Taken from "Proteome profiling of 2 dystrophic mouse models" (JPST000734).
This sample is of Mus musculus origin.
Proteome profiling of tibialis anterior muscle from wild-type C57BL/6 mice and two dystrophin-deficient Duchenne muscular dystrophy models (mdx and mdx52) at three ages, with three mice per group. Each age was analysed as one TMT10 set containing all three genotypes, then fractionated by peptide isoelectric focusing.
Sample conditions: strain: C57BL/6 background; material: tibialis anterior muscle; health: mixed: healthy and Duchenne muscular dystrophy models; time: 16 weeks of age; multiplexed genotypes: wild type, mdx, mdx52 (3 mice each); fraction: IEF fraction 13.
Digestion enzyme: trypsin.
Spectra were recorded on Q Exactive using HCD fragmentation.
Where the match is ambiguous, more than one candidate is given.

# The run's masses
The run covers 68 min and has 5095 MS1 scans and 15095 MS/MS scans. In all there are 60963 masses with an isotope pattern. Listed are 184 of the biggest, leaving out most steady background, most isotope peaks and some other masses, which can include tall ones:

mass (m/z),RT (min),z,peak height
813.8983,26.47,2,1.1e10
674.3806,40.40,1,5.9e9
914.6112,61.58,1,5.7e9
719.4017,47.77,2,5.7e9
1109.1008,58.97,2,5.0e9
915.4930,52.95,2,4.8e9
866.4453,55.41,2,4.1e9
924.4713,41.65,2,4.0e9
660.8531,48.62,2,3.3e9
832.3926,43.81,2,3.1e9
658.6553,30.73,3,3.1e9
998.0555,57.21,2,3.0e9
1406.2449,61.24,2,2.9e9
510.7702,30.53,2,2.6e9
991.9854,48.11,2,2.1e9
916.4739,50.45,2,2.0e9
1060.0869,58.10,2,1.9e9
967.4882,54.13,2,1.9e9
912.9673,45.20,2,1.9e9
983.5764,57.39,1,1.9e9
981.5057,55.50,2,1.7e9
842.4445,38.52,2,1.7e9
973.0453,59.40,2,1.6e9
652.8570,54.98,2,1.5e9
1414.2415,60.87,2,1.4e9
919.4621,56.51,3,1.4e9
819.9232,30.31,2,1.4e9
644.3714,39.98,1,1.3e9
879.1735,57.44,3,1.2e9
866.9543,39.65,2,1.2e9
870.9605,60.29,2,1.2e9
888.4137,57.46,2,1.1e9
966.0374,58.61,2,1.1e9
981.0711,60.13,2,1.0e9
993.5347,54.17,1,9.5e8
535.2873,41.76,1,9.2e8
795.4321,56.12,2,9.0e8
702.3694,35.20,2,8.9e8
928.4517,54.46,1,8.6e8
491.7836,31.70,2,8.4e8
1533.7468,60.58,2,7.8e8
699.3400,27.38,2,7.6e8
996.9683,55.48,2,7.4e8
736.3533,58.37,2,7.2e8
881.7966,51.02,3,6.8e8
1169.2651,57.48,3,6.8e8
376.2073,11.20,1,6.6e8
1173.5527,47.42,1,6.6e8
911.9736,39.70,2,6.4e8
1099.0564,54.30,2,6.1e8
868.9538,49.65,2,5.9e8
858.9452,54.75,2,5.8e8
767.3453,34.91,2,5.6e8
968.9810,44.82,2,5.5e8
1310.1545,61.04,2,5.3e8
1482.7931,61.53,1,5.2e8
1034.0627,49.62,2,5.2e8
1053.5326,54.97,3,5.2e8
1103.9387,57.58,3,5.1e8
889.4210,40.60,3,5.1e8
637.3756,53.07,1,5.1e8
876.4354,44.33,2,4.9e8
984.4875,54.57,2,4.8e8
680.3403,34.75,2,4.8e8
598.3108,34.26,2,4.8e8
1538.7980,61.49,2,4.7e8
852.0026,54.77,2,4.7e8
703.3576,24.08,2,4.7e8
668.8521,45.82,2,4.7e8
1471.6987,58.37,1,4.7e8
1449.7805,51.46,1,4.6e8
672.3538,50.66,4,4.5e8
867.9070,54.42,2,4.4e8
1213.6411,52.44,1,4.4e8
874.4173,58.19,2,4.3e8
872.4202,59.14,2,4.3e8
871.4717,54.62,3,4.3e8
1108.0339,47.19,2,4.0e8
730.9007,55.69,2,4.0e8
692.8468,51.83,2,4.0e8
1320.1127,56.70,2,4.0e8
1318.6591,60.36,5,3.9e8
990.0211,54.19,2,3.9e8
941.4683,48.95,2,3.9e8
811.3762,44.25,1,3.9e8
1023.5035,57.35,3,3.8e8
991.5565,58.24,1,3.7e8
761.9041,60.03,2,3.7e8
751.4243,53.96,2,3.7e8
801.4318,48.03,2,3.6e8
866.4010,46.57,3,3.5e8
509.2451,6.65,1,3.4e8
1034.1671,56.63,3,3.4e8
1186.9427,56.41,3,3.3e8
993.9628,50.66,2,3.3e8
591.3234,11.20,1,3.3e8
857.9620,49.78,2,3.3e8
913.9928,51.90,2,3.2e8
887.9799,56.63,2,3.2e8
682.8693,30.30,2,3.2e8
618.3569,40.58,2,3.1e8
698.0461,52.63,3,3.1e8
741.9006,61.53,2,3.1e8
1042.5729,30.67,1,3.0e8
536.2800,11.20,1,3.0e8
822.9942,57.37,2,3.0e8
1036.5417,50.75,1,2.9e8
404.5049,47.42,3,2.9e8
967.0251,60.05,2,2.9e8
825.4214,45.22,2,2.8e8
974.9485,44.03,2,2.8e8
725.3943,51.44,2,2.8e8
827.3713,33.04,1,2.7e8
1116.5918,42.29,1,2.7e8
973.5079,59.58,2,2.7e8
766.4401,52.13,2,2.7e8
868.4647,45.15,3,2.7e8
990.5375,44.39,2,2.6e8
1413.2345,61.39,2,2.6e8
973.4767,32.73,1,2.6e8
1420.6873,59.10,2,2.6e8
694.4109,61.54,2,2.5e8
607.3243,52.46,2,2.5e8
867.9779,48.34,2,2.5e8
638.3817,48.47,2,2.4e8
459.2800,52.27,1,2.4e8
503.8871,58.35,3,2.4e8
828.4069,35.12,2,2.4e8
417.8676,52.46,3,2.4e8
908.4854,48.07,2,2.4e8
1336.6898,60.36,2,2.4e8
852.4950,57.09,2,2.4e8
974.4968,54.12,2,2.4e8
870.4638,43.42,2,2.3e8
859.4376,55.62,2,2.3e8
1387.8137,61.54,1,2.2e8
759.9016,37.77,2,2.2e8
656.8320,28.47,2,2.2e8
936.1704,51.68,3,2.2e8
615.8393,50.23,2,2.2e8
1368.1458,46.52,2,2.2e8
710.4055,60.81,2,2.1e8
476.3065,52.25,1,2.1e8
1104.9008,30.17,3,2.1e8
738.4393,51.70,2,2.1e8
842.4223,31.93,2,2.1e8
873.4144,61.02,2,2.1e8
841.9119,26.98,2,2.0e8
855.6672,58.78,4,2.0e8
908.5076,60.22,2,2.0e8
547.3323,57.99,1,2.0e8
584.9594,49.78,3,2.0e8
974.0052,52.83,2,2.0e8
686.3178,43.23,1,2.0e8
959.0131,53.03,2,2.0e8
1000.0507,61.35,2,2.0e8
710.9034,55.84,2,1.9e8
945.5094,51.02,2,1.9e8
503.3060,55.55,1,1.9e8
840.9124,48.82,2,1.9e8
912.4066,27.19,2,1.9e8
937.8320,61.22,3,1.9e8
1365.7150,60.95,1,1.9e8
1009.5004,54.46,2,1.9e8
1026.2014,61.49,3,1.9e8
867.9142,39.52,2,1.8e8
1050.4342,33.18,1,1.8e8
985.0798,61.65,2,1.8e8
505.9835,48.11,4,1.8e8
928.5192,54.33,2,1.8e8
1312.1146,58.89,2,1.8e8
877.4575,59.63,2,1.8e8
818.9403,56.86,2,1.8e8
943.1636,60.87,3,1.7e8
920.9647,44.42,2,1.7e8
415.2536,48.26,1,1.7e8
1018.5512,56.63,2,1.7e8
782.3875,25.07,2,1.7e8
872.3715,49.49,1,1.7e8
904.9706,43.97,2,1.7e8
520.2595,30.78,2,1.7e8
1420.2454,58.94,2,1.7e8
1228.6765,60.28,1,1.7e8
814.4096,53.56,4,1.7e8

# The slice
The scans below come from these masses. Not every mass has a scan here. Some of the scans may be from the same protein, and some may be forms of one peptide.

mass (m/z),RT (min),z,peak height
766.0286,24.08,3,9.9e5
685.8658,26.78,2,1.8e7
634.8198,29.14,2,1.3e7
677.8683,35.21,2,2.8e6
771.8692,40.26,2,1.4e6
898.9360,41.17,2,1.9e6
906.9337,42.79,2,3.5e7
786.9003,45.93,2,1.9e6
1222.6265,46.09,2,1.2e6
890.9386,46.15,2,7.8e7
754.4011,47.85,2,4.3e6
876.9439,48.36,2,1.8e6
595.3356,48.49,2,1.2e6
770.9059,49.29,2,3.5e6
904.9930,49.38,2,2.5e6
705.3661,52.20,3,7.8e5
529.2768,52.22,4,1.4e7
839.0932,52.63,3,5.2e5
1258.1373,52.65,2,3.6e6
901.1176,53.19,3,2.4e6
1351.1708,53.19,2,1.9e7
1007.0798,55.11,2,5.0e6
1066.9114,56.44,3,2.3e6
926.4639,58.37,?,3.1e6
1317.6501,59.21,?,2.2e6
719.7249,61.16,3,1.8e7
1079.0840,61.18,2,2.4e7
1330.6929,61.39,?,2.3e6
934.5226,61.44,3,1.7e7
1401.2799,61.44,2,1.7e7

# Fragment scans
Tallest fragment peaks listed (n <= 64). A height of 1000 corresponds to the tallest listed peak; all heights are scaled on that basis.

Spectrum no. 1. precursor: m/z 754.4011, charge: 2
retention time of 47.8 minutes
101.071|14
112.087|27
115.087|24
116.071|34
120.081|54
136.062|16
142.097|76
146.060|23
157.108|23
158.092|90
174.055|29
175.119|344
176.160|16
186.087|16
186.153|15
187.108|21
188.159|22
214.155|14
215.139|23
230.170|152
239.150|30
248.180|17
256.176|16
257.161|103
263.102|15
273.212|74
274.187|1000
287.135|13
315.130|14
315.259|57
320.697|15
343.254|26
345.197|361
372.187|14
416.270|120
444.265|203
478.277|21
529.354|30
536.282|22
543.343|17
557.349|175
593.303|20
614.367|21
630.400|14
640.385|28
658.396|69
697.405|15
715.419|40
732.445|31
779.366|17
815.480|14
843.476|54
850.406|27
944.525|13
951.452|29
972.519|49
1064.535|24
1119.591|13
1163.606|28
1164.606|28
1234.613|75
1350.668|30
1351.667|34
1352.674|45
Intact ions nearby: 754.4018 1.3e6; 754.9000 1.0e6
Top hit: (+229.16)-DVLTGQEFDVR - 0.99
Ions assigned: 274.187 [y2]; 345.197 [b1]; 175.119 [y1]; 444.265 [b2]; 557.349 [b3]; 230.170 [tag ion]; 416.270 [a2]; 257.161 [y2-NH3]; 158.092 [y1-NH3]; 1234.613 [b9]; 658.396 [b4]; 120.081 [F immonium]; 843.476 [b6]; 972.519 [b7]; 715.419 [b5]; 529.354 [a3]; 951.452 [y8]; 640.385 [b4-H2O]; 1164.606 [y10 M+1]; 1163.606 [y10]; 850.406 [y7]; 112.087 [R-NH3 immonium]; 1064.535 [y9]; 215.139 [int LT]; 157.108 [y1-H2O]; 536.282 [y4]; 256.176 [y2-H2O]; 186.087 [int GQ]; 697.405 [b5-H2O]; 263.102 [int FD]; 315.130 [int GQE]; 372.187 [y3-NH3]; 630.400 [a4]; 815.480 [a6]; 101.071 [Q immonium]; 287.135 [int TGQ]; 1119.591 [b8]; 944.525 [a7]

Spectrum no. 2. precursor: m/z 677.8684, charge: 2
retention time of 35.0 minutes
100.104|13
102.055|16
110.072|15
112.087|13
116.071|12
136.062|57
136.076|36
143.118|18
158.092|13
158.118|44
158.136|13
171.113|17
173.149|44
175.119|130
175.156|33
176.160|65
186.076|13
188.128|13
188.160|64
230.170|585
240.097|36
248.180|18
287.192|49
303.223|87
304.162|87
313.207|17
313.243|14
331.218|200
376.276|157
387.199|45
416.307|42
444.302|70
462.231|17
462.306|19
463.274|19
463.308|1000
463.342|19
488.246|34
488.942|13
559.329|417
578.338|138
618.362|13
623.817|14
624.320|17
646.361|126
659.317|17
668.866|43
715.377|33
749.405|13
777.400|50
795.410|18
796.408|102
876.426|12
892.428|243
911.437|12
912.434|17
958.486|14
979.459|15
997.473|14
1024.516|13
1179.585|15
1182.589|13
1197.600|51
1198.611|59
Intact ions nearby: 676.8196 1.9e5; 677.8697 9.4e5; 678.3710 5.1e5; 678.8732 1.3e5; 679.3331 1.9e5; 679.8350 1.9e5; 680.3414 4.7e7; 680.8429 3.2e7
Top hit: (+229.16)-TLDSMN(+0.98)SK(+229.16) - 0.99
Ions assigned: 463.308 [y2]; 230.170 [tag ion]; 559.329 [b3]; 892.428 [b6]; 331.218 [b1]; 376.276 [y1]; 578.338 [y3]; 646.361 [b4]; 796.408 [y5]; 303.223 [a1]; 444.302 [b2]; 777.400 [b5]; 668.866 [prec-H2O^2+]; 416.307 [a2]; 979.459 [b7]; 749.405 [a5]; 618.362 [a4]; 1024.516 [y7]; 911.437 [y6]

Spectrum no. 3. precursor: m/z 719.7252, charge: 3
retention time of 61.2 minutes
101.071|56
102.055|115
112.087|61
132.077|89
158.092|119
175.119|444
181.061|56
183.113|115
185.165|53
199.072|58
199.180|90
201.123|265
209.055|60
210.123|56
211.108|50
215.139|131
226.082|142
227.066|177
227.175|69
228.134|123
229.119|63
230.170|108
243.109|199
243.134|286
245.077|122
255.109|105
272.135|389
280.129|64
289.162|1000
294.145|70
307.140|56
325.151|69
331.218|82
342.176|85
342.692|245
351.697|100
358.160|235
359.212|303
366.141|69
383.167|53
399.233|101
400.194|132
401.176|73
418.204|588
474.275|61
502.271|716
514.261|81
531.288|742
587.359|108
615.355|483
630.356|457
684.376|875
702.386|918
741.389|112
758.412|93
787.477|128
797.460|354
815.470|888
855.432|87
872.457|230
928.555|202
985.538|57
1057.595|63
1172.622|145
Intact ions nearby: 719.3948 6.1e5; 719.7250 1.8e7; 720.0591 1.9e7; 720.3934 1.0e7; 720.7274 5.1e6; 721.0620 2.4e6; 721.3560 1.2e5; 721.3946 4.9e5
Top hit: (+229.16)-EE(+14.02)ISLLEDLNQVIENR - 0.90
Ions assigned: 289.162 [y2]; 702.386 [b4]; 815.470 [b5]; 684.376 [b4-H2O]; 531.288 [y4]; 502.271 [b2]; 418.204 [y3]; 615.355 [b3]; 630.356 [y5]; 175.119 [y1]; 272.135 [y2-NH3]; 797.460 [b5-H2O]; 359.212 [b1]; 243.134 [int LE]; 201.123 [int IS]; 358.160 [int LED]; 872.457 [y7]; 928.555 [b6]; 243.109 [int NQ]; 227.066 [int ED-H2O]; 1172.622 [b8]; 400.194 [y3-H2O]; 215.139 [int LE-CO]; 787.477 [a5]; 228.134 [int LN]; 245.077 [int ED]; 158.092 [y1-NH3]; 102.055 [E immonium]; 183.113 [int IS-H2O]; 741.389 [y6-NH3]; 230.170 [tag ion]; 587.359 [a3]; 758.412 [y6]; 199.180 [int LL-CO]; 855.432 [y7-NH3]; 342.176 [int NQV]; 331.218 [a1]; 514.261 [y4-NH3]; 401.176 [y3-NH3]; 227.175 [int LL]; 1057.595 [b7]; 229.119 [int DL]; 112.087 [R-NH3 immonium]; 474.275 [a2]; 985.538 [y8]; 101.071 [Q immonium]

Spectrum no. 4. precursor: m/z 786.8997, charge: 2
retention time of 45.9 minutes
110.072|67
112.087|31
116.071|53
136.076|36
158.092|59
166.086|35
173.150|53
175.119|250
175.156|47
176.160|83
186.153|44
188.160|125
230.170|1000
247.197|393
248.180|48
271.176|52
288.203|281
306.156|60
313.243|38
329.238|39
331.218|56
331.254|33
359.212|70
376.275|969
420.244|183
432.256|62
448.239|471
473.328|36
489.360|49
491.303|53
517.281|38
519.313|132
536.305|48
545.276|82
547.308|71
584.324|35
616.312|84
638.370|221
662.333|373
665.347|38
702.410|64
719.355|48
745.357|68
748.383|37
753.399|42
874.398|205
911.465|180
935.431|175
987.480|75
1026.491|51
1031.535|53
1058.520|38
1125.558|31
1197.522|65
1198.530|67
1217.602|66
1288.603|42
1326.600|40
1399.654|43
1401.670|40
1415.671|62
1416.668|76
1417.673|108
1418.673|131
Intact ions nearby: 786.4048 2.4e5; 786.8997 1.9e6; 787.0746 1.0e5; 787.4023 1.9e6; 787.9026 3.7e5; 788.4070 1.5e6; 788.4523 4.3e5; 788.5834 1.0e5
Top hit: (+229.16)-W(+31.99)VDGTDFDK(+229.16) - 0.90
Ions assigned: 230.170 [tag ion]; 376.275 [y1]; 448.239 [b1]; 662.333 [b3]; 638.370 [y3]; 420.244 [a1]; 911.465 [y6]; 935.431 [b6]; 519.313 [a2]; 547.308 [b2]; 1198.530 [b8 M+1]; 1197.522 [b8]; 491.303 [y2]; 1026.491 [y7]; 719.355 [b4]; 753.399 [y4]; 1125.558 [y8]

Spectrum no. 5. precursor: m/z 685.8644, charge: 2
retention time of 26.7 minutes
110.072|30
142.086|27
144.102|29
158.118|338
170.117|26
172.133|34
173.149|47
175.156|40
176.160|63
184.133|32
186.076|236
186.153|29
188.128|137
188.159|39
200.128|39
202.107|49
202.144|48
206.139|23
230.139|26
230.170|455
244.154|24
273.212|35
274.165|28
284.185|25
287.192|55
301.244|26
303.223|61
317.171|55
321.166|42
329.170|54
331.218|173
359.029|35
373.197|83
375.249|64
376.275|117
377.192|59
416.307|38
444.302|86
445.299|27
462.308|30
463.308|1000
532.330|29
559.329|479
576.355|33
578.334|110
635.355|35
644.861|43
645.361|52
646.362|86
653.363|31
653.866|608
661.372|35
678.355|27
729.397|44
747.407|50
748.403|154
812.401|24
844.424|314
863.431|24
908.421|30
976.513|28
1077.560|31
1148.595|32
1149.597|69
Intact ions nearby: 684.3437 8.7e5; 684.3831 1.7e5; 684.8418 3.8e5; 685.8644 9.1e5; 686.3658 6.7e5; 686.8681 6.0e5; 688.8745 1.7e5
Relative to scan 2, the neutral mass is about 15.99 Da heavier. Recurring here: scan 2's b1, b2, b3, b4, y1, y2 and y3. Shifted by that mass: scan 2's b6 to 908.421, y5 to 812.401.
Top hit: (+229.16)-TLDSM(+15.99)N(+0.98)SK(+229.16) - 0.99
Ions assigned: 463.308 [y2]; 653.866 [prec-CH4SO^2+]; 559.329 [b3]; 230.170 [tag ion]; 844.424 [b6-CH4SO]; 331.218 [b1]; 748.403 [y5-CH4SO]; 376.275 [y1]; 578.334 [y3]; 646.362 [b4]; 444.302 [b2]; 303.223 [a1]; 729.397 [b5-CH4SO]; 416.307 [a2]; 661.372 [y4-CH4SO]; 908.421 [b6]; 976.513 [y7-CH4SO]; 445.299 [y2-H2O]; 812.401 [y5]; 863.431 [y6-CH4SO]

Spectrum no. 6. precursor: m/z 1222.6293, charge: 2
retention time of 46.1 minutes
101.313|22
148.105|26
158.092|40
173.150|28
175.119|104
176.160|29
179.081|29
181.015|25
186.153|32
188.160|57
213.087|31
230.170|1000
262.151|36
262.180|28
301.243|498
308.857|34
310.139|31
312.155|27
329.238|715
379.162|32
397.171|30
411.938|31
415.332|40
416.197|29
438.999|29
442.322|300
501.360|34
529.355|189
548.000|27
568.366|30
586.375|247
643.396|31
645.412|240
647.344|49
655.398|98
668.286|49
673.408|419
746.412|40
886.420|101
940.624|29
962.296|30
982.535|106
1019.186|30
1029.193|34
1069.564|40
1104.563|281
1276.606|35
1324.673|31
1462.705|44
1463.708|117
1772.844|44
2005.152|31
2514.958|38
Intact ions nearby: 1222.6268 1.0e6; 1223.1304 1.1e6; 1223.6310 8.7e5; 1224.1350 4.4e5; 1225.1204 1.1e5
Top hit: (+229.16)-VISGSPPDSVGDTGAEVTANVSR - 0.99
Ions assigned: 230.170 [tag ion]; 329.238 [b1]; 301.243 [a1]; 673.408 [b5]; 442.322 [b2]; 1104.563 [y11]; 586.375 [b4]; 645.412 [a5]; 529.355 [b3]; 982.535 [b8]; 175.119 [y1]; 886.420 [y18^2+]; 655.398 [b5-H2O]; 647.344 [y6]; 1462.705 [y15]; 158.092 [y1-NH3]; 1069.564 [b9]; 746.412 [y7]; 262.151 [y2]; 1276.606 [y13]; 501.360 [a3]; 310.139 [int PPD]; 213.087 [int PD]; 397.171 [int SPPD]; 568.366 [b4-H2O]

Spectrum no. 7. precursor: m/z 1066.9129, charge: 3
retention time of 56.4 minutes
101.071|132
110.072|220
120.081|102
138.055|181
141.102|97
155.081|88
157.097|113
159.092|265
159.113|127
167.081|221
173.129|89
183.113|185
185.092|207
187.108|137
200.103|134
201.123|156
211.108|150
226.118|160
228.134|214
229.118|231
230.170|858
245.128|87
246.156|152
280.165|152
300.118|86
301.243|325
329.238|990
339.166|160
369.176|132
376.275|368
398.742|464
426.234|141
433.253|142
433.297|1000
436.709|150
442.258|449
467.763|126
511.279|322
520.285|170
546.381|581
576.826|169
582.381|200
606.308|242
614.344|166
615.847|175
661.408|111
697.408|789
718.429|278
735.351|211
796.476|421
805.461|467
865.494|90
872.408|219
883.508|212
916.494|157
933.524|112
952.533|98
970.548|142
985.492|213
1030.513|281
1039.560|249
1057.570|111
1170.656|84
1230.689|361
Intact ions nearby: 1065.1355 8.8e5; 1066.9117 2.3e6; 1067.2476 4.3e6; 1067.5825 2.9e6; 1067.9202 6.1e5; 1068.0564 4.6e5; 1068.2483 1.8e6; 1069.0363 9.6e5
Top hit: (+229.16)-VPGVDVSSSLGAGSVEVQAPSLQSGDIGK(+229.16) - 0.99
Ions assigned: 433.297 [y2]; 329.238 [b1]; 230.170 [tag ion]; 697.408 [b5]; 546.381 [y3]; 805.461 [y6]; 796.476 [b6]; 376.275 [y1]; 1230.689 [y10]; 301.243 [a1]; 718.429 [y5]; 1039.560 [b9-H2O]; 229.118 [int VE]; 167.081 [int PS-H2O]; 228.134 [int VQ]; 883.508 [b7]; 185.092 [int PS]; 582.381 [b4]; 183.113 [int SL-H2O]; 615.847 [y10^2+]; 916.494 [y7-NH3]; 201.123 [int SL]; 211.108 [int VE-H2O]; 970.548 [b8]; 426.234 [int PSLQ]; 187.108 [int VS]; 200.103 [int QA]; 101.071 [Q immonium]; 369.176 [int PGVD]; 159.113 [int VS-CO]; 157.097 [int GV]; 933.524 [y7]; 661.408 [y4]; 1057.570 [b9]; 952.533 [b8-H2O]; 865.494 [b7-H2O]; 173.129 [int SL-CO]; 155.081 [int PG]; 1170.656 [b10]

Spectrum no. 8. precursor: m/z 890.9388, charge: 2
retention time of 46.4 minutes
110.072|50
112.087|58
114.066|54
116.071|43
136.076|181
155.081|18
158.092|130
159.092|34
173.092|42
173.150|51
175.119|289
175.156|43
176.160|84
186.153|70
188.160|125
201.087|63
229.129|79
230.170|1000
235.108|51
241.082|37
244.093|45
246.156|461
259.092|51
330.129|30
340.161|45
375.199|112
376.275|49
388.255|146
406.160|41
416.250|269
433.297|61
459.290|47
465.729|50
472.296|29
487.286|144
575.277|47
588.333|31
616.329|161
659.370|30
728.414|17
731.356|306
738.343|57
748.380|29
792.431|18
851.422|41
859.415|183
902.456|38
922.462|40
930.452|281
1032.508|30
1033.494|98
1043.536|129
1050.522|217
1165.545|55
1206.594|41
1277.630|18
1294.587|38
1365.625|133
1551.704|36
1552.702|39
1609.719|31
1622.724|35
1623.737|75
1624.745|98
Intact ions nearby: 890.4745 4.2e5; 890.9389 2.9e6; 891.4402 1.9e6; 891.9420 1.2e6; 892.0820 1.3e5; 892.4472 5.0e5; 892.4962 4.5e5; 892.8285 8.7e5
Top hit: (+229.16)-WAEDQALYAEEAR - 0.99
Ions assigned: 230.170 [tag ion]; 246.156 [y2]; 731.356 [b4]; 175.119 [y1]; 930.452 [b6]; 416.250 [b1]; 1050.522 [y9]; 859.415 [b5]; 136.076 [Y immonium]; 616.329 [b3]; 388.255 [a1]; 487.286 [b2]; 1365.625 [y12]; 158.092 [y1-NH3]; 1043.536 [b7]; 375.199 [y3]; 1033.494 [y9-NH3]; 229.129 [y2-NH3]; 201.087 [int AE]; 112.087 [R-NH3 immonium]; 738.343 [y6]; 1165.545 [y10]; 235.108 [int YA]; 259.092 [int EE]; 459.290 [a2]; 575.277 [y5]; 244.093 [int DQ]; 173.092 [int AE-CO]; 1206.594 [b8]; 851.422 [y7]; 922.462 [y8]; 1294.587 [y11]; 902.456 [a6]; 241.082 [int EE-H2O]; 159.092 [W immonium]; 588.333 [a3]; 1032.508 [y9-H2O]; 330.129 [int AEE]; 1277.630 [b9]

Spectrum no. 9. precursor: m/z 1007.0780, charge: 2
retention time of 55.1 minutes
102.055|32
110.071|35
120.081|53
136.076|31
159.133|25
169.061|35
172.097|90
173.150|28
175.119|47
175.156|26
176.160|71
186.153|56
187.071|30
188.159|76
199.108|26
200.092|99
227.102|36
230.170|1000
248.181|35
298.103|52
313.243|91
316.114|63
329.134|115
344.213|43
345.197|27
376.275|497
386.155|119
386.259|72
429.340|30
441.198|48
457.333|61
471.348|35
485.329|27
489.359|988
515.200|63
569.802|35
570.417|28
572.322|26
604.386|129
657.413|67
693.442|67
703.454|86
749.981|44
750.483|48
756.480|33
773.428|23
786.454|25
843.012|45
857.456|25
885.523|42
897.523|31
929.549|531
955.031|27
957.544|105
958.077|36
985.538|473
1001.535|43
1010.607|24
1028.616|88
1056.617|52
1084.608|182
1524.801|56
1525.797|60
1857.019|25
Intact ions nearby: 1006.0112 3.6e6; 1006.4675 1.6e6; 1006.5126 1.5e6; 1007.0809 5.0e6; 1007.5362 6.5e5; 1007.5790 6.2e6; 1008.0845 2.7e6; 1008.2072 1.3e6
Top hit: (+229.16)-VEGEIK(+100.02)VPEVDIK(+229.16) - 0.80; another sequence or form - 0.20
Ions assigned: 230.170 [tag ion]; 489.359 [y2]; 929.549 [y6]; 376.275 [y1]; 985.538 [b6]; 1084.608 [b7]; 604.386 [y3]; 957.544 [a6]; 1028.616 [y7]; 703.454 [y4]; 316.114 [int EGE]; 1525.797 [b11 M+1]; 1524.801 [b11]; 1056.617 [a7]; 298.103 [int EGE-H2O]; 441.198 [int PEVD]; 227.102 [int PE]; 471.348 [y2-H2O]; 169.061 [int EG-H2O]; 102.055 [E immonium]; 187.071 [int EG]; 199.108 [int PE-CO]; 1010.607 [y7-H2O]

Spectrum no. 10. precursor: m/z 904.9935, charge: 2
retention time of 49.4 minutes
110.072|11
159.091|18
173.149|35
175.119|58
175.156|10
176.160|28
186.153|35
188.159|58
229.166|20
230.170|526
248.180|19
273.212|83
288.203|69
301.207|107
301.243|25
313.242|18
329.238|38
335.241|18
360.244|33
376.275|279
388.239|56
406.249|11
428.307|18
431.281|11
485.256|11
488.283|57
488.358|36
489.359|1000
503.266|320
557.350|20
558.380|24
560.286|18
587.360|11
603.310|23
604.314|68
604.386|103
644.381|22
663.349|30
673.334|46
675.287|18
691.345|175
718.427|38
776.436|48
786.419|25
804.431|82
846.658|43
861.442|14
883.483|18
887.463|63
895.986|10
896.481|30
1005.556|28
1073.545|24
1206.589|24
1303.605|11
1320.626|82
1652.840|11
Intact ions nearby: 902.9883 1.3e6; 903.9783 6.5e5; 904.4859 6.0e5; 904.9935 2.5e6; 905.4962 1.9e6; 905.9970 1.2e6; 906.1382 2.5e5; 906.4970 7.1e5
Top hit: (+229.16)-ASDTSITWNN(+0.98)LK(+229.16) - 0.99
Ions assigned: 489.359 [y2]; 230.170 [tag ion]; 503.266 [b3]; 376.275 [y1]; 691.345 [b5]; 301.207 [b1]; 604.386 [y3]; 273.212 [a1]; 1320.626 [b10]; 804.431 [b6]; 604.314 [b4]; 887.463 [b7-H2O]; 388.239 [b2]; 776.436 [a6]; 673.334 [b5-H2O]; 718.427 [y4]; 360.244 [a2]; 896.481 [prec-NH3^2+]; 663.349 [a5]; 1005.556 [y6]; 786.419 [b6-H2O]; 1073.545 [b8-H2O]; 159.091 [W immonium]; 485.256 [b3-H2O]; 1303.605 [b10-NH3]; 587.360 [y3-NH3]; 895.986 [prec-H2O^2+]

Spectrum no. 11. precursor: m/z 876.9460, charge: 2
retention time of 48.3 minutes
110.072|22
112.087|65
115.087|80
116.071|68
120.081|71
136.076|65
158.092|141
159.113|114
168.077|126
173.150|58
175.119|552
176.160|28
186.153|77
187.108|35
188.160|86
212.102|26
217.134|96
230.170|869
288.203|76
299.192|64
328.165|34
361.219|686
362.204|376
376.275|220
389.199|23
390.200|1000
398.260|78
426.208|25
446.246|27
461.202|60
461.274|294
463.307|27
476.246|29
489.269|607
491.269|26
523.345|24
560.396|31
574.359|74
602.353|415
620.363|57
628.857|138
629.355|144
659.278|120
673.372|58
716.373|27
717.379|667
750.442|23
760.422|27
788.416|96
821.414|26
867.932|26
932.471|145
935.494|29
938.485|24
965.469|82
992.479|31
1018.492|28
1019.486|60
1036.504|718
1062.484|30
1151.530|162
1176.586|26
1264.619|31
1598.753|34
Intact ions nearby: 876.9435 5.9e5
Top hit: (+229.16)-C(+57.02)VIN(+0.98)ASGPFTDSVR - 0.99
Ions assigned: 390.200 [b1]; 230.170 [tag ion]; 1036.504 [y10]; 361.219 [y3]; 717.379 [b4]; 489.269 [b2]; 175.119 [y1]; 602.353 [b3]; 362.204 [a1]; 461.274 [a2]; 1151.530 [y11]; 932.471 [b7]; 158.092 [y1-NH3]; 159.113 [int SV-CO]; 788.416 [b5]; 965.469 [y9]; 574.359 [a3]; 120.081 [F immonium]; 112.087 [R-NH3 immonium]; 461.202 [int PFTD]; 1019.486 [y10-NH3]; 187.108 [int SV]; 1264.619 [y12]; 476.246 [y4]; 1018.492 [y10-H2O]; 760.422 [a5]; 867.932 [prec-H2O^2+]; 821.414 [y7]; 1176.586 [b9]

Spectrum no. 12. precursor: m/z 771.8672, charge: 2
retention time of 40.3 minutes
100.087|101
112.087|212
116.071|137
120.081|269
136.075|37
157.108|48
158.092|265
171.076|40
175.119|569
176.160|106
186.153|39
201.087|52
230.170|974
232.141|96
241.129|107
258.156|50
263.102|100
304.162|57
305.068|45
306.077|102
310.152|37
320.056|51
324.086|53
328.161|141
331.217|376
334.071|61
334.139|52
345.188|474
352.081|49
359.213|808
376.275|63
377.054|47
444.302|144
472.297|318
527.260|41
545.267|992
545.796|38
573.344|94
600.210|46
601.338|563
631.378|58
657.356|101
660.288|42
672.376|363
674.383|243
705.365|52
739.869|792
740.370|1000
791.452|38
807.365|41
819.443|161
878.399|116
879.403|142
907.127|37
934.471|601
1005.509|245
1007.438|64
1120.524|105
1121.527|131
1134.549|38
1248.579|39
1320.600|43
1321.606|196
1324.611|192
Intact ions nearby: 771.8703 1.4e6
Top hit: (+229.16)-EIEAFDAESM(+15.99)R - 0.85; (+229.16)-EIEAFDSESMR - 0.05
Ions assigned, assuming the first: 740.370 [prec-CH4SO^2+ M+1]; 545.267 [y5-CH4SO]; 230.170 [tag ion]; 359.213 [b1]; 739.869 [prec-CH4SO^2+]; 934.471 [b6]; 175.119 [y1]; 601.338 [b3]; 345.188 [y3-CH4SO]; 331.217 [a1]; 672.376 [b4]; 472.297 [b2]; 120.081 [F immonium]; 158.092 [y1-NH3]; 1005.509 [b7]; 112.087 [R-NH3 immonium]; 819.443 [b5]; 444.302 [a2]; 1121.527 [y10-CH4SO M+1]; 878.399 [y8-CH4SO]; 1120.524 [y10-CH4SO]; 573.344 [a3]; 1007.438 [y9-CH4SO]; 334.139 [int AFD]; 258.156 [y2-CH4SO]; 157.108 [y1-H2O]; 807.365 [y7-CH4SO]; 791.452 [a5]; 1134.549 [b8]

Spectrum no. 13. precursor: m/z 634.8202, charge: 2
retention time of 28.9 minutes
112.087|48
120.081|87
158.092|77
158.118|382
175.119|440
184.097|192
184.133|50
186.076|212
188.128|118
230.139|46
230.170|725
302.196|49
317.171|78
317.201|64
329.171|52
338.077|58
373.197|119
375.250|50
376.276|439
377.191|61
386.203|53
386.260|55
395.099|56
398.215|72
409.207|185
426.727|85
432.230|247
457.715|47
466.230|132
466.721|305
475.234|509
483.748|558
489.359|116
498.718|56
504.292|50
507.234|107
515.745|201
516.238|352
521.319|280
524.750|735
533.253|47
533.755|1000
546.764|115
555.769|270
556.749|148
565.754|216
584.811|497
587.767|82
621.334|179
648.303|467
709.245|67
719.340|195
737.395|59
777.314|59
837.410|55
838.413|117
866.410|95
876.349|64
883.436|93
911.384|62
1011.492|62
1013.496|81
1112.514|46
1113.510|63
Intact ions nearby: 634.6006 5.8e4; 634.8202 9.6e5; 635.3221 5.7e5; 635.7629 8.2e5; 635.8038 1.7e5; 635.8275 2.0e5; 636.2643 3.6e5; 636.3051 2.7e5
Top hit: (+229.16)-SDTDAFK(+100.02)R - 0.90
Ions assigned: 230.170 [tag ion]; 648.303 [b4]; 175.119 [y1]; 432.230 [b2]; 719.340 [b5]; 621.334 [y4]; 838.413 [a6]; 866.410 [b6]; 120.081 [F immonium]; 158.092 [y1-NH3]; 317.201 [b1]; 837.410 [y6]; 386.203 [y2-NH3]; 112.087 [R-NH3 immonium]

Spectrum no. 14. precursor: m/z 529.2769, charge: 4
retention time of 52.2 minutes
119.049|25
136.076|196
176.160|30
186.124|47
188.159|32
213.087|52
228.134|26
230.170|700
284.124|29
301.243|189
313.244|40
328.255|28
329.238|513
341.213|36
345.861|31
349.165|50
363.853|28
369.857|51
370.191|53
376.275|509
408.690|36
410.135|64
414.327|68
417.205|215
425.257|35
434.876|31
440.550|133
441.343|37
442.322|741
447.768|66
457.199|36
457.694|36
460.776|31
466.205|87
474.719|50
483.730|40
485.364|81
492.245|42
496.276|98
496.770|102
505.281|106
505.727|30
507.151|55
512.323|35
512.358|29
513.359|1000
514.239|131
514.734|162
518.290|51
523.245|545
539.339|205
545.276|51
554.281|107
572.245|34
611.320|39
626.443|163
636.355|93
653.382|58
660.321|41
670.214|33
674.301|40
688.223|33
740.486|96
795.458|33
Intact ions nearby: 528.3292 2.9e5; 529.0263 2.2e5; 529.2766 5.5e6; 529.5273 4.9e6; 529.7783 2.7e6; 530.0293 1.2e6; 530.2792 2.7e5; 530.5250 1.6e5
Top hit: (+229.16)-VIAINVDDPDAANYK(+229.16) with a calcium ion in place of two protons (+37.947 Da) (unlocalised) - 0.90
Ions assigned: 513.359 [b3]; 442.322 [b2]; 230.170 [tag ion]; 523.245 [y7^2+]; 329.238 [b1]; 376.275 [y1]; 539.339 [y2]; 136.076 [Y immonium]; 301.243 [a1]; 626.443 [b4]; 514.734 [y7-NH3^2+]; 514.239 [y7-H2O^2+]; 740.486 [b5]; 636.355 [y3-NH3]; 466.205 [y6-NH3^2+]; 485.364 [a3]; 414.327 [a2]; 653.382 [y3]; 507.151 [int PD(+37.95)AAN]; 213.087 [int DP]; 474.719 [y6^2+]; 572.245 [y8-NH3^2+]; 670.214 [int PD(+37.95)AANY]; 795.458 [y5]; 228.134 [int IN]

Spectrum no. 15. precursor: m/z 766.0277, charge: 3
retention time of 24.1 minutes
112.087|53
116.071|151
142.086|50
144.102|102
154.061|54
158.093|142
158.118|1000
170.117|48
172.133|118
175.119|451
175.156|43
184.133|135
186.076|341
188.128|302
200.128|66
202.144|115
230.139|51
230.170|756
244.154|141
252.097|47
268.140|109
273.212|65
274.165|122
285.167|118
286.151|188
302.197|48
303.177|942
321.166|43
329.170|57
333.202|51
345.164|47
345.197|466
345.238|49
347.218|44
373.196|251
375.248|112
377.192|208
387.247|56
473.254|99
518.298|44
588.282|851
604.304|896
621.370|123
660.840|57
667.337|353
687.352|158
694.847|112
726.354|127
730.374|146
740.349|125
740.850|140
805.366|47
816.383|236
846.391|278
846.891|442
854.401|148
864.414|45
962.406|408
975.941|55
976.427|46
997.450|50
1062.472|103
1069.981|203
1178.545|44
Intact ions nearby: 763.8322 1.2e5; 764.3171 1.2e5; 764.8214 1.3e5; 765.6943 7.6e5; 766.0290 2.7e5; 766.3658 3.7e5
Top hit: (+229.16)-DQDVC(+57.02)DK(+229.16)C(+57.02)PDATEQR via the M+1 peak - 0.99
Ions assigned: 303.177 [y2]; 604.304 [y5]; 588.282 [b3]; 230.170 [tag ion]; 345.197 [b1]; 175.119 [y1]; 846.891 [b10^2+ M+1]; 962.406 [b6]; 667.337 [y9^2+]; 846.391 [b10^2+]; 816.383 [y7]; 286.151 [y2-NH3]; 687.352 [b4]; 854.401 [y12^2+]; 730.374 [int DK(+229.16)C(+57.02)P]; 158.093 [y1-NH3]; 740.850 [b8^2+ M+1]; 740.349 [b8^2+]; 285.167 [y2-H2O]; 473.254 [b2]; 975.941 [y14^2+]; 112.087 [R-NH3 immonium]; 518.298 [int K(+229.16)C(+57.02)]

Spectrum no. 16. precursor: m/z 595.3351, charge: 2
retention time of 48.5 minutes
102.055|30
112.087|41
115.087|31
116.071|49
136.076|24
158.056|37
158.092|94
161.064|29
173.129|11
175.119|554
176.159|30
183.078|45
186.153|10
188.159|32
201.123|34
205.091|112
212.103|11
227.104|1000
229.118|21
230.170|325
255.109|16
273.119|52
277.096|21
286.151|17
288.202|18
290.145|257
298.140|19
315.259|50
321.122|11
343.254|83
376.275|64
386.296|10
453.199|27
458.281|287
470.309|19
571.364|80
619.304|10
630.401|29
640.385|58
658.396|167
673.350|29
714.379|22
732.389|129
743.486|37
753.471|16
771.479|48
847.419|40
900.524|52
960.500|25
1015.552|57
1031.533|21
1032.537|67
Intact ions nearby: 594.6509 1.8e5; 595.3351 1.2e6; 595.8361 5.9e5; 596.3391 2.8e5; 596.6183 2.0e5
Top hit: (+229.16)-LDLSLEDR - 0.99
Ions assigned: 175.119 [y1]; 230.170 [tag ion]; 458.281 [b2]; 290.145 [y2]; 658.396 [b4]; 732.389 [y6]; 158.092 [y1-NH3]; 343.254 [b1]; 571.364 [b3]; 640.385 [b4-H2O]; 1015.552 [b7]; 900.524 [b6]; 273.119 [y2-NH3]; 315.259 [a1]; 771.479 [b5]; 112.087 [R-NH3 immonium]; 847.419 [y7]; 743.486 [a5]; 201.123 [int LS]; 102.055 [E immonium]; 630.401 [a4]; 714.379 [y6-H2O]; 229.118 [int DL]; 753.471 [b5-H2O]; 173.129 [int LS-CO]; 619.304 [y5]

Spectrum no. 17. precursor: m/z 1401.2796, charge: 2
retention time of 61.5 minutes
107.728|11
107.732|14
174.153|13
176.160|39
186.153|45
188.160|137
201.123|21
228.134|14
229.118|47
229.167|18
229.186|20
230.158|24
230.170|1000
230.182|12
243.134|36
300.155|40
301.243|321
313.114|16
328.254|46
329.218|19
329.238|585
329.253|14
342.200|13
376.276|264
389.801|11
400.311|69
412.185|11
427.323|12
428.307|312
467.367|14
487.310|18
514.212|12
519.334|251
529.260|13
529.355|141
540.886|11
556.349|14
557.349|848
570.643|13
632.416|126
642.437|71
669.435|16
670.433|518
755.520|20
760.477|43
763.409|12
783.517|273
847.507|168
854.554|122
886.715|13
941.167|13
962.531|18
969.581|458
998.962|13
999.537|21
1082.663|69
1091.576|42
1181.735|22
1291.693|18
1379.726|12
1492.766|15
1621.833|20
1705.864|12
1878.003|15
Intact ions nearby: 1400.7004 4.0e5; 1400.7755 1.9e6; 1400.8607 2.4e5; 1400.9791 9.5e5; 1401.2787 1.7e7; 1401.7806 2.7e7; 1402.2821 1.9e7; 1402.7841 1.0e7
Top hit: (+229.16)-VVELLADIVQNSSLEDSQIE(+14.02)K(+229.16) - 0.90
Ions assigned: 230.170 [tag ion]; 557.349 [b3]; 329.238 [b1]; 670.433 [b4]; 969.581 [b7]; 301.243 [a1]; 428.307 [b2]; 783.517 [b5]; 376.276 [y1]; 519.334 [y2]; 847.507 [y5]; 529.355 [a3]; 632.416 [y3]; 854.554 [b6]; 642.437 [a4]; 1082.663 [b8]; 400.311 [a2]; 229.118 [int VE]; 760.477 [y4]; 1091.576 [y7]; 300.155 [int LAD]; 243.134 [int EL]; 1181.735 [b9]; 201.123 [int SL]; 755.520 [a5]; 1291.693 [y9]; 962.531 [y6]; 1492.766 [y11]; 228.134 [int VQ]; 342.200 [int VEL]

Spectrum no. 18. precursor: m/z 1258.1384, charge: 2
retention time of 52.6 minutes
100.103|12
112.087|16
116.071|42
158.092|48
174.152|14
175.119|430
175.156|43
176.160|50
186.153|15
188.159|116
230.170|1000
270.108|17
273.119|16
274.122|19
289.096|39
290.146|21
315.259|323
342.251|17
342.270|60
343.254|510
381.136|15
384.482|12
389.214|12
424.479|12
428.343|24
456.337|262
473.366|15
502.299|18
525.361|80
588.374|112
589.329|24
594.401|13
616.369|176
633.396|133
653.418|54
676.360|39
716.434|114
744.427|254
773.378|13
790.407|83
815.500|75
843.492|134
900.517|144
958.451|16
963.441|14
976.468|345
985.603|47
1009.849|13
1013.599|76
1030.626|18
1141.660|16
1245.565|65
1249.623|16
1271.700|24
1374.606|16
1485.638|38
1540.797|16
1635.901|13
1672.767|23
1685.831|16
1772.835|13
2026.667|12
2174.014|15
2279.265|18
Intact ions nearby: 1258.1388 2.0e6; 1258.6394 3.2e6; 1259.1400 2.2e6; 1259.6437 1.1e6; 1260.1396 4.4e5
Top hit: (+229.16)-ILC(+57.02)QVGLQEGPDGENSSLVDR - 0.99
Ions assigned: 230.170 [tag ion]; 343.254 [b1]; 175.119 [y1]; 976.468 [y9]; 315.259 [a1]; 456.337 [b2]; 744.427 [b4]; 616.369 [b3]; 900.517 [b6]; 843.492 [b5]; 716.434 [a4]; 588.374 [a3]; 790.407 [y7]; 1013.599 [b7]; 815.500 [a5]; 1245.565 [y12]; 158.092 [y1-NH3]; 985.603 [a7]; 676.360 [y6]; 289.096 [int C(+57.02)Q]; 1485.638 [y14-NH3]; 589.329 [y5]; 428.343 [a2]; 1672.767 [y16]; 290.146 [y2]; 274.122 [int LC(+57.02)]; 502.299 [y4]; 270.108 [int GPD]; 112.087 [R-NH3 immonium]; 1249.623 [prec-NH3^2+]; 273.119 [y2-NH3]; 958.451 [y9-H2O]; 1141.660 [b8]; 1374.606 [y13]; 773.378 [y7-NH3]; 389.214 [y3]

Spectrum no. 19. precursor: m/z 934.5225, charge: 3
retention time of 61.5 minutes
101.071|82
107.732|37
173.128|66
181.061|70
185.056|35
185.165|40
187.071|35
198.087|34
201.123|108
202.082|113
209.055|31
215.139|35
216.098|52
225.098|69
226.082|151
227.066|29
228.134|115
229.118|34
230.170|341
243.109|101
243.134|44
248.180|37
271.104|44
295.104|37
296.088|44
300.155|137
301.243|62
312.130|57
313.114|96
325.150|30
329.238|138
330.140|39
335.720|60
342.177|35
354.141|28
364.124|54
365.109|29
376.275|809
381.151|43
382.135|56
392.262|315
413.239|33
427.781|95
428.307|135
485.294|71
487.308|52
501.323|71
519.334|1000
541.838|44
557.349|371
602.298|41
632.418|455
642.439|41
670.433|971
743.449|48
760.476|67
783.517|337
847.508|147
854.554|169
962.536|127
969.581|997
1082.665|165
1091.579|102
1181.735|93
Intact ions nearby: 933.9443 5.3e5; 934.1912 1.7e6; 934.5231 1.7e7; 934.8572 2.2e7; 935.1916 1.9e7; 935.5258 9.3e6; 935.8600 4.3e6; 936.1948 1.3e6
The same neutral mass as scan 17, at another charge and at about the same time. Shared peaks include that scan's b9, y1, y2, y3, y4, y5, y6 and y7.
Top hit: (+229.16)-VVELLADIVQNSSLEDSQIE(+14.02)K(+229.16) - 0.90
Ions assigned: 519.334 [y2]; 969.581 [b7]; 670.433 [b4]; 376.275 [y1]; 632.418 [y3]; 557.349 [b3]; 230.170 [tag ion]; 783.517 [b5]; 854.554 [b6]; 1082.665 [b8]; 847.508 [y5]; 329.238 [b1]; 300.155 [int LAD]; 428.307 [b2]; 962.536 [y6]; 228.134 [int VQ]; 202.082 [int NS]; 201.123 [int SL]; 1091.579 [y7]; 243.109 [int QN]; 1181.735 [b9]; 101.071 [Q immonium]; 501.323 [y2-H2O]; 760.476 [y4]; 173.128 [int SL-CO]; 301.243 [a1]; 312.130 [int QNS-H2O]; 216.098 [int SQ]; 743.449 [y4-NH3]; 243.134 [int EL]; 642.439 [a4]; 330.140 [int QNS]; 187.071 [int AD]; 342.177 [int VQN]; 215.139 [int EL-CO]; 198.087 [int SQ-H2O]; 229.118 [int VE]; 413.239 [int LLAD]

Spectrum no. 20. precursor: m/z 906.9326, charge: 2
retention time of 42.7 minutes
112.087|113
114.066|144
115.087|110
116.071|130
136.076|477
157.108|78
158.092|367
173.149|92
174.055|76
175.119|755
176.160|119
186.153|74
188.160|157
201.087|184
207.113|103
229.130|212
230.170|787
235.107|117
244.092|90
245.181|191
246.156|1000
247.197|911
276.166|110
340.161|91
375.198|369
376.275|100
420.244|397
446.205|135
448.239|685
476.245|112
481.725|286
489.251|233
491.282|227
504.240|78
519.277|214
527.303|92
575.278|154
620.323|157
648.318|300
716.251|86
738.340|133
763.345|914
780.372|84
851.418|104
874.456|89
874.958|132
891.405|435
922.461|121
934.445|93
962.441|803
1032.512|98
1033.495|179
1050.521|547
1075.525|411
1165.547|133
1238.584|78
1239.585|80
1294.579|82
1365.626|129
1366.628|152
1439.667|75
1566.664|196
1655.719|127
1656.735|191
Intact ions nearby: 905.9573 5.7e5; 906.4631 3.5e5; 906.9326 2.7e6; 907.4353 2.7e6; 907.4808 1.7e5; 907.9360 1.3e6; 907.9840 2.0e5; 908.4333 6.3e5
Relative to scan 8, this peptide measures about 31.99 Da heavier. Shared peaks include scan 8's y5, y6, y7, y8, y9, y10, y11 and y12. Moved by the same mass: scan 8's b1 to 448.239, b2 to 519.277, b3 to 648.318, b4 to 763.345, b5 to 891.405.
Top hit: (+229.16)-W(+31.99)AEDQALYAEEAR - 0.90
Ions assigned: 246.156 [y2]; 763.345 [b4]; 962.441 [b6]; 230.170 [tag ion]; 175.119 [y1]; 448.239 [b1]; 1050.521 [y9]; 136.076 [Y immonium]; 891.405 [b5]; 1075.525 [b7]; 420.244 [a1]; 375.198 [y3]; 158.092 [y1-NH3]; 648.318 [b3]; 491.282 [a2]; 519.277 [b2]; 229.130 [y2-NH3]; 201.087 [int AE]; 1033.495 [y9-NH3]; 620.323 [a3]; 575.278 [y5]; 1366.628 [y12 M+1]; 1165.547 [y10]; 738.340 [y6]; 1365.626 [y12]; 922.461 [y8]; 235.107 [int YA]; 112.087 [R-NH3 immonium]; 851.418 [y7]; 207.113 [int YA-CO]; 1032.512 [y9-H2O]; 934.445 [a6]; 244.092 [int DQ]; 1294.579 [y11]; 1239.585 [b8 M+1]; 157.108 [y1-H2O]; 1238.584 [b8]; 504.240 [y4]

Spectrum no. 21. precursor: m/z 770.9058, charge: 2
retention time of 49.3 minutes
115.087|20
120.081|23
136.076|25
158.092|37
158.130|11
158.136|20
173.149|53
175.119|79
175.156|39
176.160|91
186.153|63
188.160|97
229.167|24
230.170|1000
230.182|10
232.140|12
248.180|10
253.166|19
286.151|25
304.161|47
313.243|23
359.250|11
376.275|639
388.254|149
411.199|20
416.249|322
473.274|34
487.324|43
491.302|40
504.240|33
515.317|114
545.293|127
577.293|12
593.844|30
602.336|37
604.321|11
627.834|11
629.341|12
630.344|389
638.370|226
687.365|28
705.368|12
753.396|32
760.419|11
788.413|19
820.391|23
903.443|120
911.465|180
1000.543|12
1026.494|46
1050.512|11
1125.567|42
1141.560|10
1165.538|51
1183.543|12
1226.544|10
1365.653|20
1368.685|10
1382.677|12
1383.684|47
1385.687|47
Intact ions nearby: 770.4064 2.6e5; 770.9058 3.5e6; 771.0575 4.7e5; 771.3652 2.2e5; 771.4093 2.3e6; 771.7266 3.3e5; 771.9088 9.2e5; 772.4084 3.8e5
Compared with scan 4, the neutral mass is about 31.99 Da lighter. Shared peaks include scan 4's y1, y2, y3, y4, y6, y7 and y8. Moved by the same mass: scan 4's b1 to 416.249, b2 to 515.317, b3 to 630.344, b4 to 687.365, b6 to 903.443.
Top hit: (+229.16)-WVDGTDFDK(+229.16) - 0.99
Ions assigned: 230.170 [tag ion]; 376.275 [y1]; 630.344 [b3]; 416.249 [b1]; 638.370 [y3]; 911.465 [y6]; 388.254 [a1]; 903.443 [b6]; 515.317 [b2]; 1165.538 [b8]; 1026.494 [y7]; 487.324 [a2]; 1125.567 [y8]; 491.302 [y2]; 753.396 [y4]; 687.365 [b4]; 120.081 [F immonium]; 788.413 [b5]; 359.250 [y1-NH3]; 760.419 [a5]; 1050.512 [b7]

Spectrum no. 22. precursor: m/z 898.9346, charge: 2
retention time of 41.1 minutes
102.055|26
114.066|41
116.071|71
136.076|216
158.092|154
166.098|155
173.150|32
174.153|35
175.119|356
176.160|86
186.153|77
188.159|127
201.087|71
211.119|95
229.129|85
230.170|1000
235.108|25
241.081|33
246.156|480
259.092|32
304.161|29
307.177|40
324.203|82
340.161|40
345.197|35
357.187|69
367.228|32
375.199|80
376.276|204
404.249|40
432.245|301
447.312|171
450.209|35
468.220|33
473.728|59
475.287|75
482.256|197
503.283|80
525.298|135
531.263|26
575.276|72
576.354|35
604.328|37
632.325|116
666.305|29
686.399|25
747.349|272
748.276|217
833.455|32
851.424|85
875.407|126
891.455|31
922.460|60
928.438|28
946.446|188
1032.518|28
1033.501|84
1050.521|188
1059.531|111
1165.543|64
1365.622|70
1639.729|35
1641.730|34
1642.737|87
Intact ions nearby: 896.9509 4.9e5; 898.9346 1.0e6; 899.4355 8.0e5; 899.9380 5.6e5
Against scan 8, the neutral mass is about 15.99 Da heavier. The peaks in common include scan 8's y2, y3, y5, y7, y8, y9, y10 and y12. Shifted by that mass: that scan's b1 to 432.245, b2 to 503.283, b3 to 632.325, b4 to 747.349, b5 to 875.407.
Top hit: (+229.16)-W(+15.99)AEDQALYAEEAR - 0.90
Ions assigned: 230.170 [tag ion]; 246.156 [y2]; 175.119 [y1]; 432.245 [b1]; 747.349 [b4]; 136.076 [Y immonium]; 1050.521 [y9]; 946.446 [b6]; 158.092 [y1-NH3]; 875.407 [b5]; 632.325 [b3]; 1059.531 [b7]; 851.424 [y7]; 229.129 [y2-NH3]; 1033.501 [y9-NH3]; 375.199 [y3]; 503.283 [b2]; 475.287 [a2]; 575.276 [y5]; 201.087 [int AE]; 1365.622 [y12]; 357.187 [y3-H2O]; 1165.543 [y10]; 922.460 [y8]; 404.249 [a1]; 604.328 [a3]; 241.081 [int EE-H2O]; 259.092 [int EE]; 928.438 [b6-H2O]; 1032.518 [y9-H2O]; 102.055 [E immonium]; 235.108 [int YA]

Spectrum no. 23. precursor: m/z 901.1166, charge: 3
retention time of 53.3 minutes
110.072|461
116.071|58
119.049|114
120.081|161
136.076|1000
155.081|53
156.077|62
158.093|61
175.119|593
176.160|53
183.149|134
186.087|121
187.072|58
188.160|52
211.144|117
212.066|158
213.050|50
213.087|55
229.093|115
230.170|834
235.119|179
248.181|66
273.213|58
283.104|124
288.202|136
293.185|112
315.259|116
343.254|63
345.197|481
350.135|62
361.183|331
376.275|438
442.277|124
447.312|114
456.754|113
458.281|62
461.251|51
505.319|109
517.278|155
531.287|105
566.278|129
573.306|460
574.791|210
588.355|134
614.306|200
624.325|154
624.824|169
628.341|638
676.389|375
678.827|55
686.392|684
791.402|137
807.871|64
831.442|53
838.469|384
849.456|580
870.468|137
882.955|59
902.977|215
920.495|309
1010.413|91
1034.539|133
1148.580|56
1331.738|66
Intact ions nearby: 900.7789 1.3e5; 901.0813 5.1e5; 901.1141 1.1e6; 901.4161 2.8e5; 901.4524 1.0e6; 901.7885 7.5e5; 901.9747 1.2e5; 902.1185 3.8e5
Top hit: (+229.16)-K(+100.02)DLYANNVLSGGTTM(+15.99)YPGIADR - 0.90
Ions assigned: 136.076 [Y immonium]; 230.170 [tag ion]; 686.392 [b3]; 628.341 [y6]; 175.119 [y1]; 849.456 [b4]; 573.306 [b2]; 361.183 [y3]; 920.495 [b5]; 574.791 [b7^2+]; 624.824 [b8^2+ M+1]; 624.325 [b8^2+]; 791.402 [y7]; 1034.539 [b6]; 566.278 [b7-NH3^2+]; 186.087 [int AN]; 229.093 [int NN]; 531.287 [y5]; 350.135 [int TTM(+15.99)]; 458.281 [b1]; 158.093 [y1-NH3]; 187.072 [int AD]; 1148.580 [b7]; 831.442 [b4-H2O]; 155.081 [int PG]

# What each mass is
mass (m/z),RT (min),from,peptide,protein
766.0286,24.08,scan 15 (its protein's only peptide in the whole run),(+229.16)-DQDVC(+57.02)DK(+229.16)C(+57.02)PDATEQR via the M+1 peak,Dhx32 (rests on one peptide)
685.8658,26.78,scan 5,(+229.16)-TLDSM(+15.99)N(+0.98)SK(+229.16),Gys1
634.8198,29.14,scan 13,(+229.16)-SDTDAFK(+100.02)R,Cpt2
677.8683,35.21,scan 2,(+229.16)-TLDSMN(+0.98)SK(+229.16),Gys1
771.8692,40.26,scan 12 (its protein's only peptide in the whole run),(+229.16)-EIEAFDAESM(+15.99)R,Taok2 (or a close relative) (rests on one peptide)
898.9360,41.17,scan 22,(+229.16)-W(+15.99)AEDQALYAEEAR,Synm
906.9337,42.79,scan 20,(+229.16)-W(+31.99)AEDQALYAEEAR,Synm
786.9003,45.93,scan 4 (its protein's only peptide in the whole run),(+229.16)-W(+31.99)VDGTDFDK(+229.16),Mgl2 (rests on one peptide)
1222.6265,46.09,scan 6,(+229.16)-VISGSPPDSVGDTGAEVTANVSR,Synm
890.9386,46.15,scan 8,(+229.16)-WAEDQALYAEEAR,Synm
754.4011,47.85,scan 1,(+229.16)-DVLTGQEFDVR,Gpd2
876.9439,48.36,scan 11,(+229.16)-C(+57.02)VIN(+0.98)ASGPFTDSVR,Gpd2
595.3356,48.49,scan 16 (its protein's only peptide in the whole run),(+229.16)-LDLSLEDR,Xrcc1 (rests on one peptide)
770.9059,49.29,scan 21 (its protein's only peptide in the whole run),(+229.16)-WVDGTDFDK(+229.16),Mgl2 (rests on one peptide)
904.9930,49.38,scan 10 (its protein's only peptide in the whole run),(+229.16)-ASDTSITWNN(+0.98)LK(+229.16),Tf (rests on one peptide)
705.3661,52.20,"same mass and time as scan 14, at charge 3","(+229.16)-VIAINVDDPDAANYK(+229.16) and a calcium ion in place of two protons (+37.947 Da), position not fixed by the fragments",Ppa1
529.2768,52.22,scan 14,(+229.16)-VIAINVDDPDAANYK(+229.16) with a calcium ion in place of two protons (+37.947 Da) (unlocalised),Ppa1
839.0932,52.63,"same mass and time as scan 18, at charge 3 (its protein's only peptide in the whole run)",(+229.16)-ILC(+57.02)QVGLQEGPDGENSSLVDR,Ubr2 (rests on one peptide)
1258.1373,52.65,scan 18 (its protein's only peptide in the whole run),(+229.16)-ILC(+57.02)QVGLQEGPDGENSSLVDR,Ubr2 (rests on one peptide)
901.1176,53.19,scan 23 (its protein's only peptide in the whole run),(+229.16)-K(+100.02)DLYANNVLSGGTTM(+15.99)YPGIADR,Acta2 (or a close relative) (rests on one peptide)
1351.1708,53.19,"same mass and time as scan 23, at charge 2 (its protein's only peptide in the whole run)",(+229.16)-K(+100.02)DLYANNVLSGGTTM(+15.99)YPGIADR,Acta2 (or a close relative) (rests on one peptide)
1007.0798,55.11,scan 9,(+229.16)-VEGEIK(+100.02)VPEVDIK(+229.16) (uncertain),"Ahnak, if the peptide is right"
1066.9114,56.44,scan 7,(+229.16)-VPGVDVSSSLGAGSVEVQAPSLQSGDIGK(+229.16),Ahnak
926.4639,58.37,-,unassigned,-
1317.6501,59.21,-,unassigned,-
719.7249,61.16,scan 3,(+229.16)-EE(+14.02)ISLLEDLNQVIENR,Srl
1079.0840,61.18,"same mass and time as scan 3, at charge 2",(+229.16)-EE(+14.02)ISLLEDLNQVIENR,Srl
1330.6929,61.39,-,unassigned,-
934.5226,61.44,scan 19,(+229.16)-VVELLADIVQNSSLEDSQIE(+14.02)K(+229.16),Uqcrc1
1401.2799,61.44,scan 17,(+229.16)-VVELLADIVQNSSLEDSQIE(+14.02)K(+229.16),Uqcrc1

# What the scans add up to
- Scans 1 and 11: 2 peptides of Glycerol-3-phosphate dehydrogenase, mitochondrial (Gpd2, Q64521). These scans cover residues 272-282 and 285-298 of its 727 residues.
- Scans 6, 8, 20 and 22: 2 peptides of Synemin (Synm, Q70IV5). These scans cover residues 53-65 and 1367-1389 of its 1561 residues.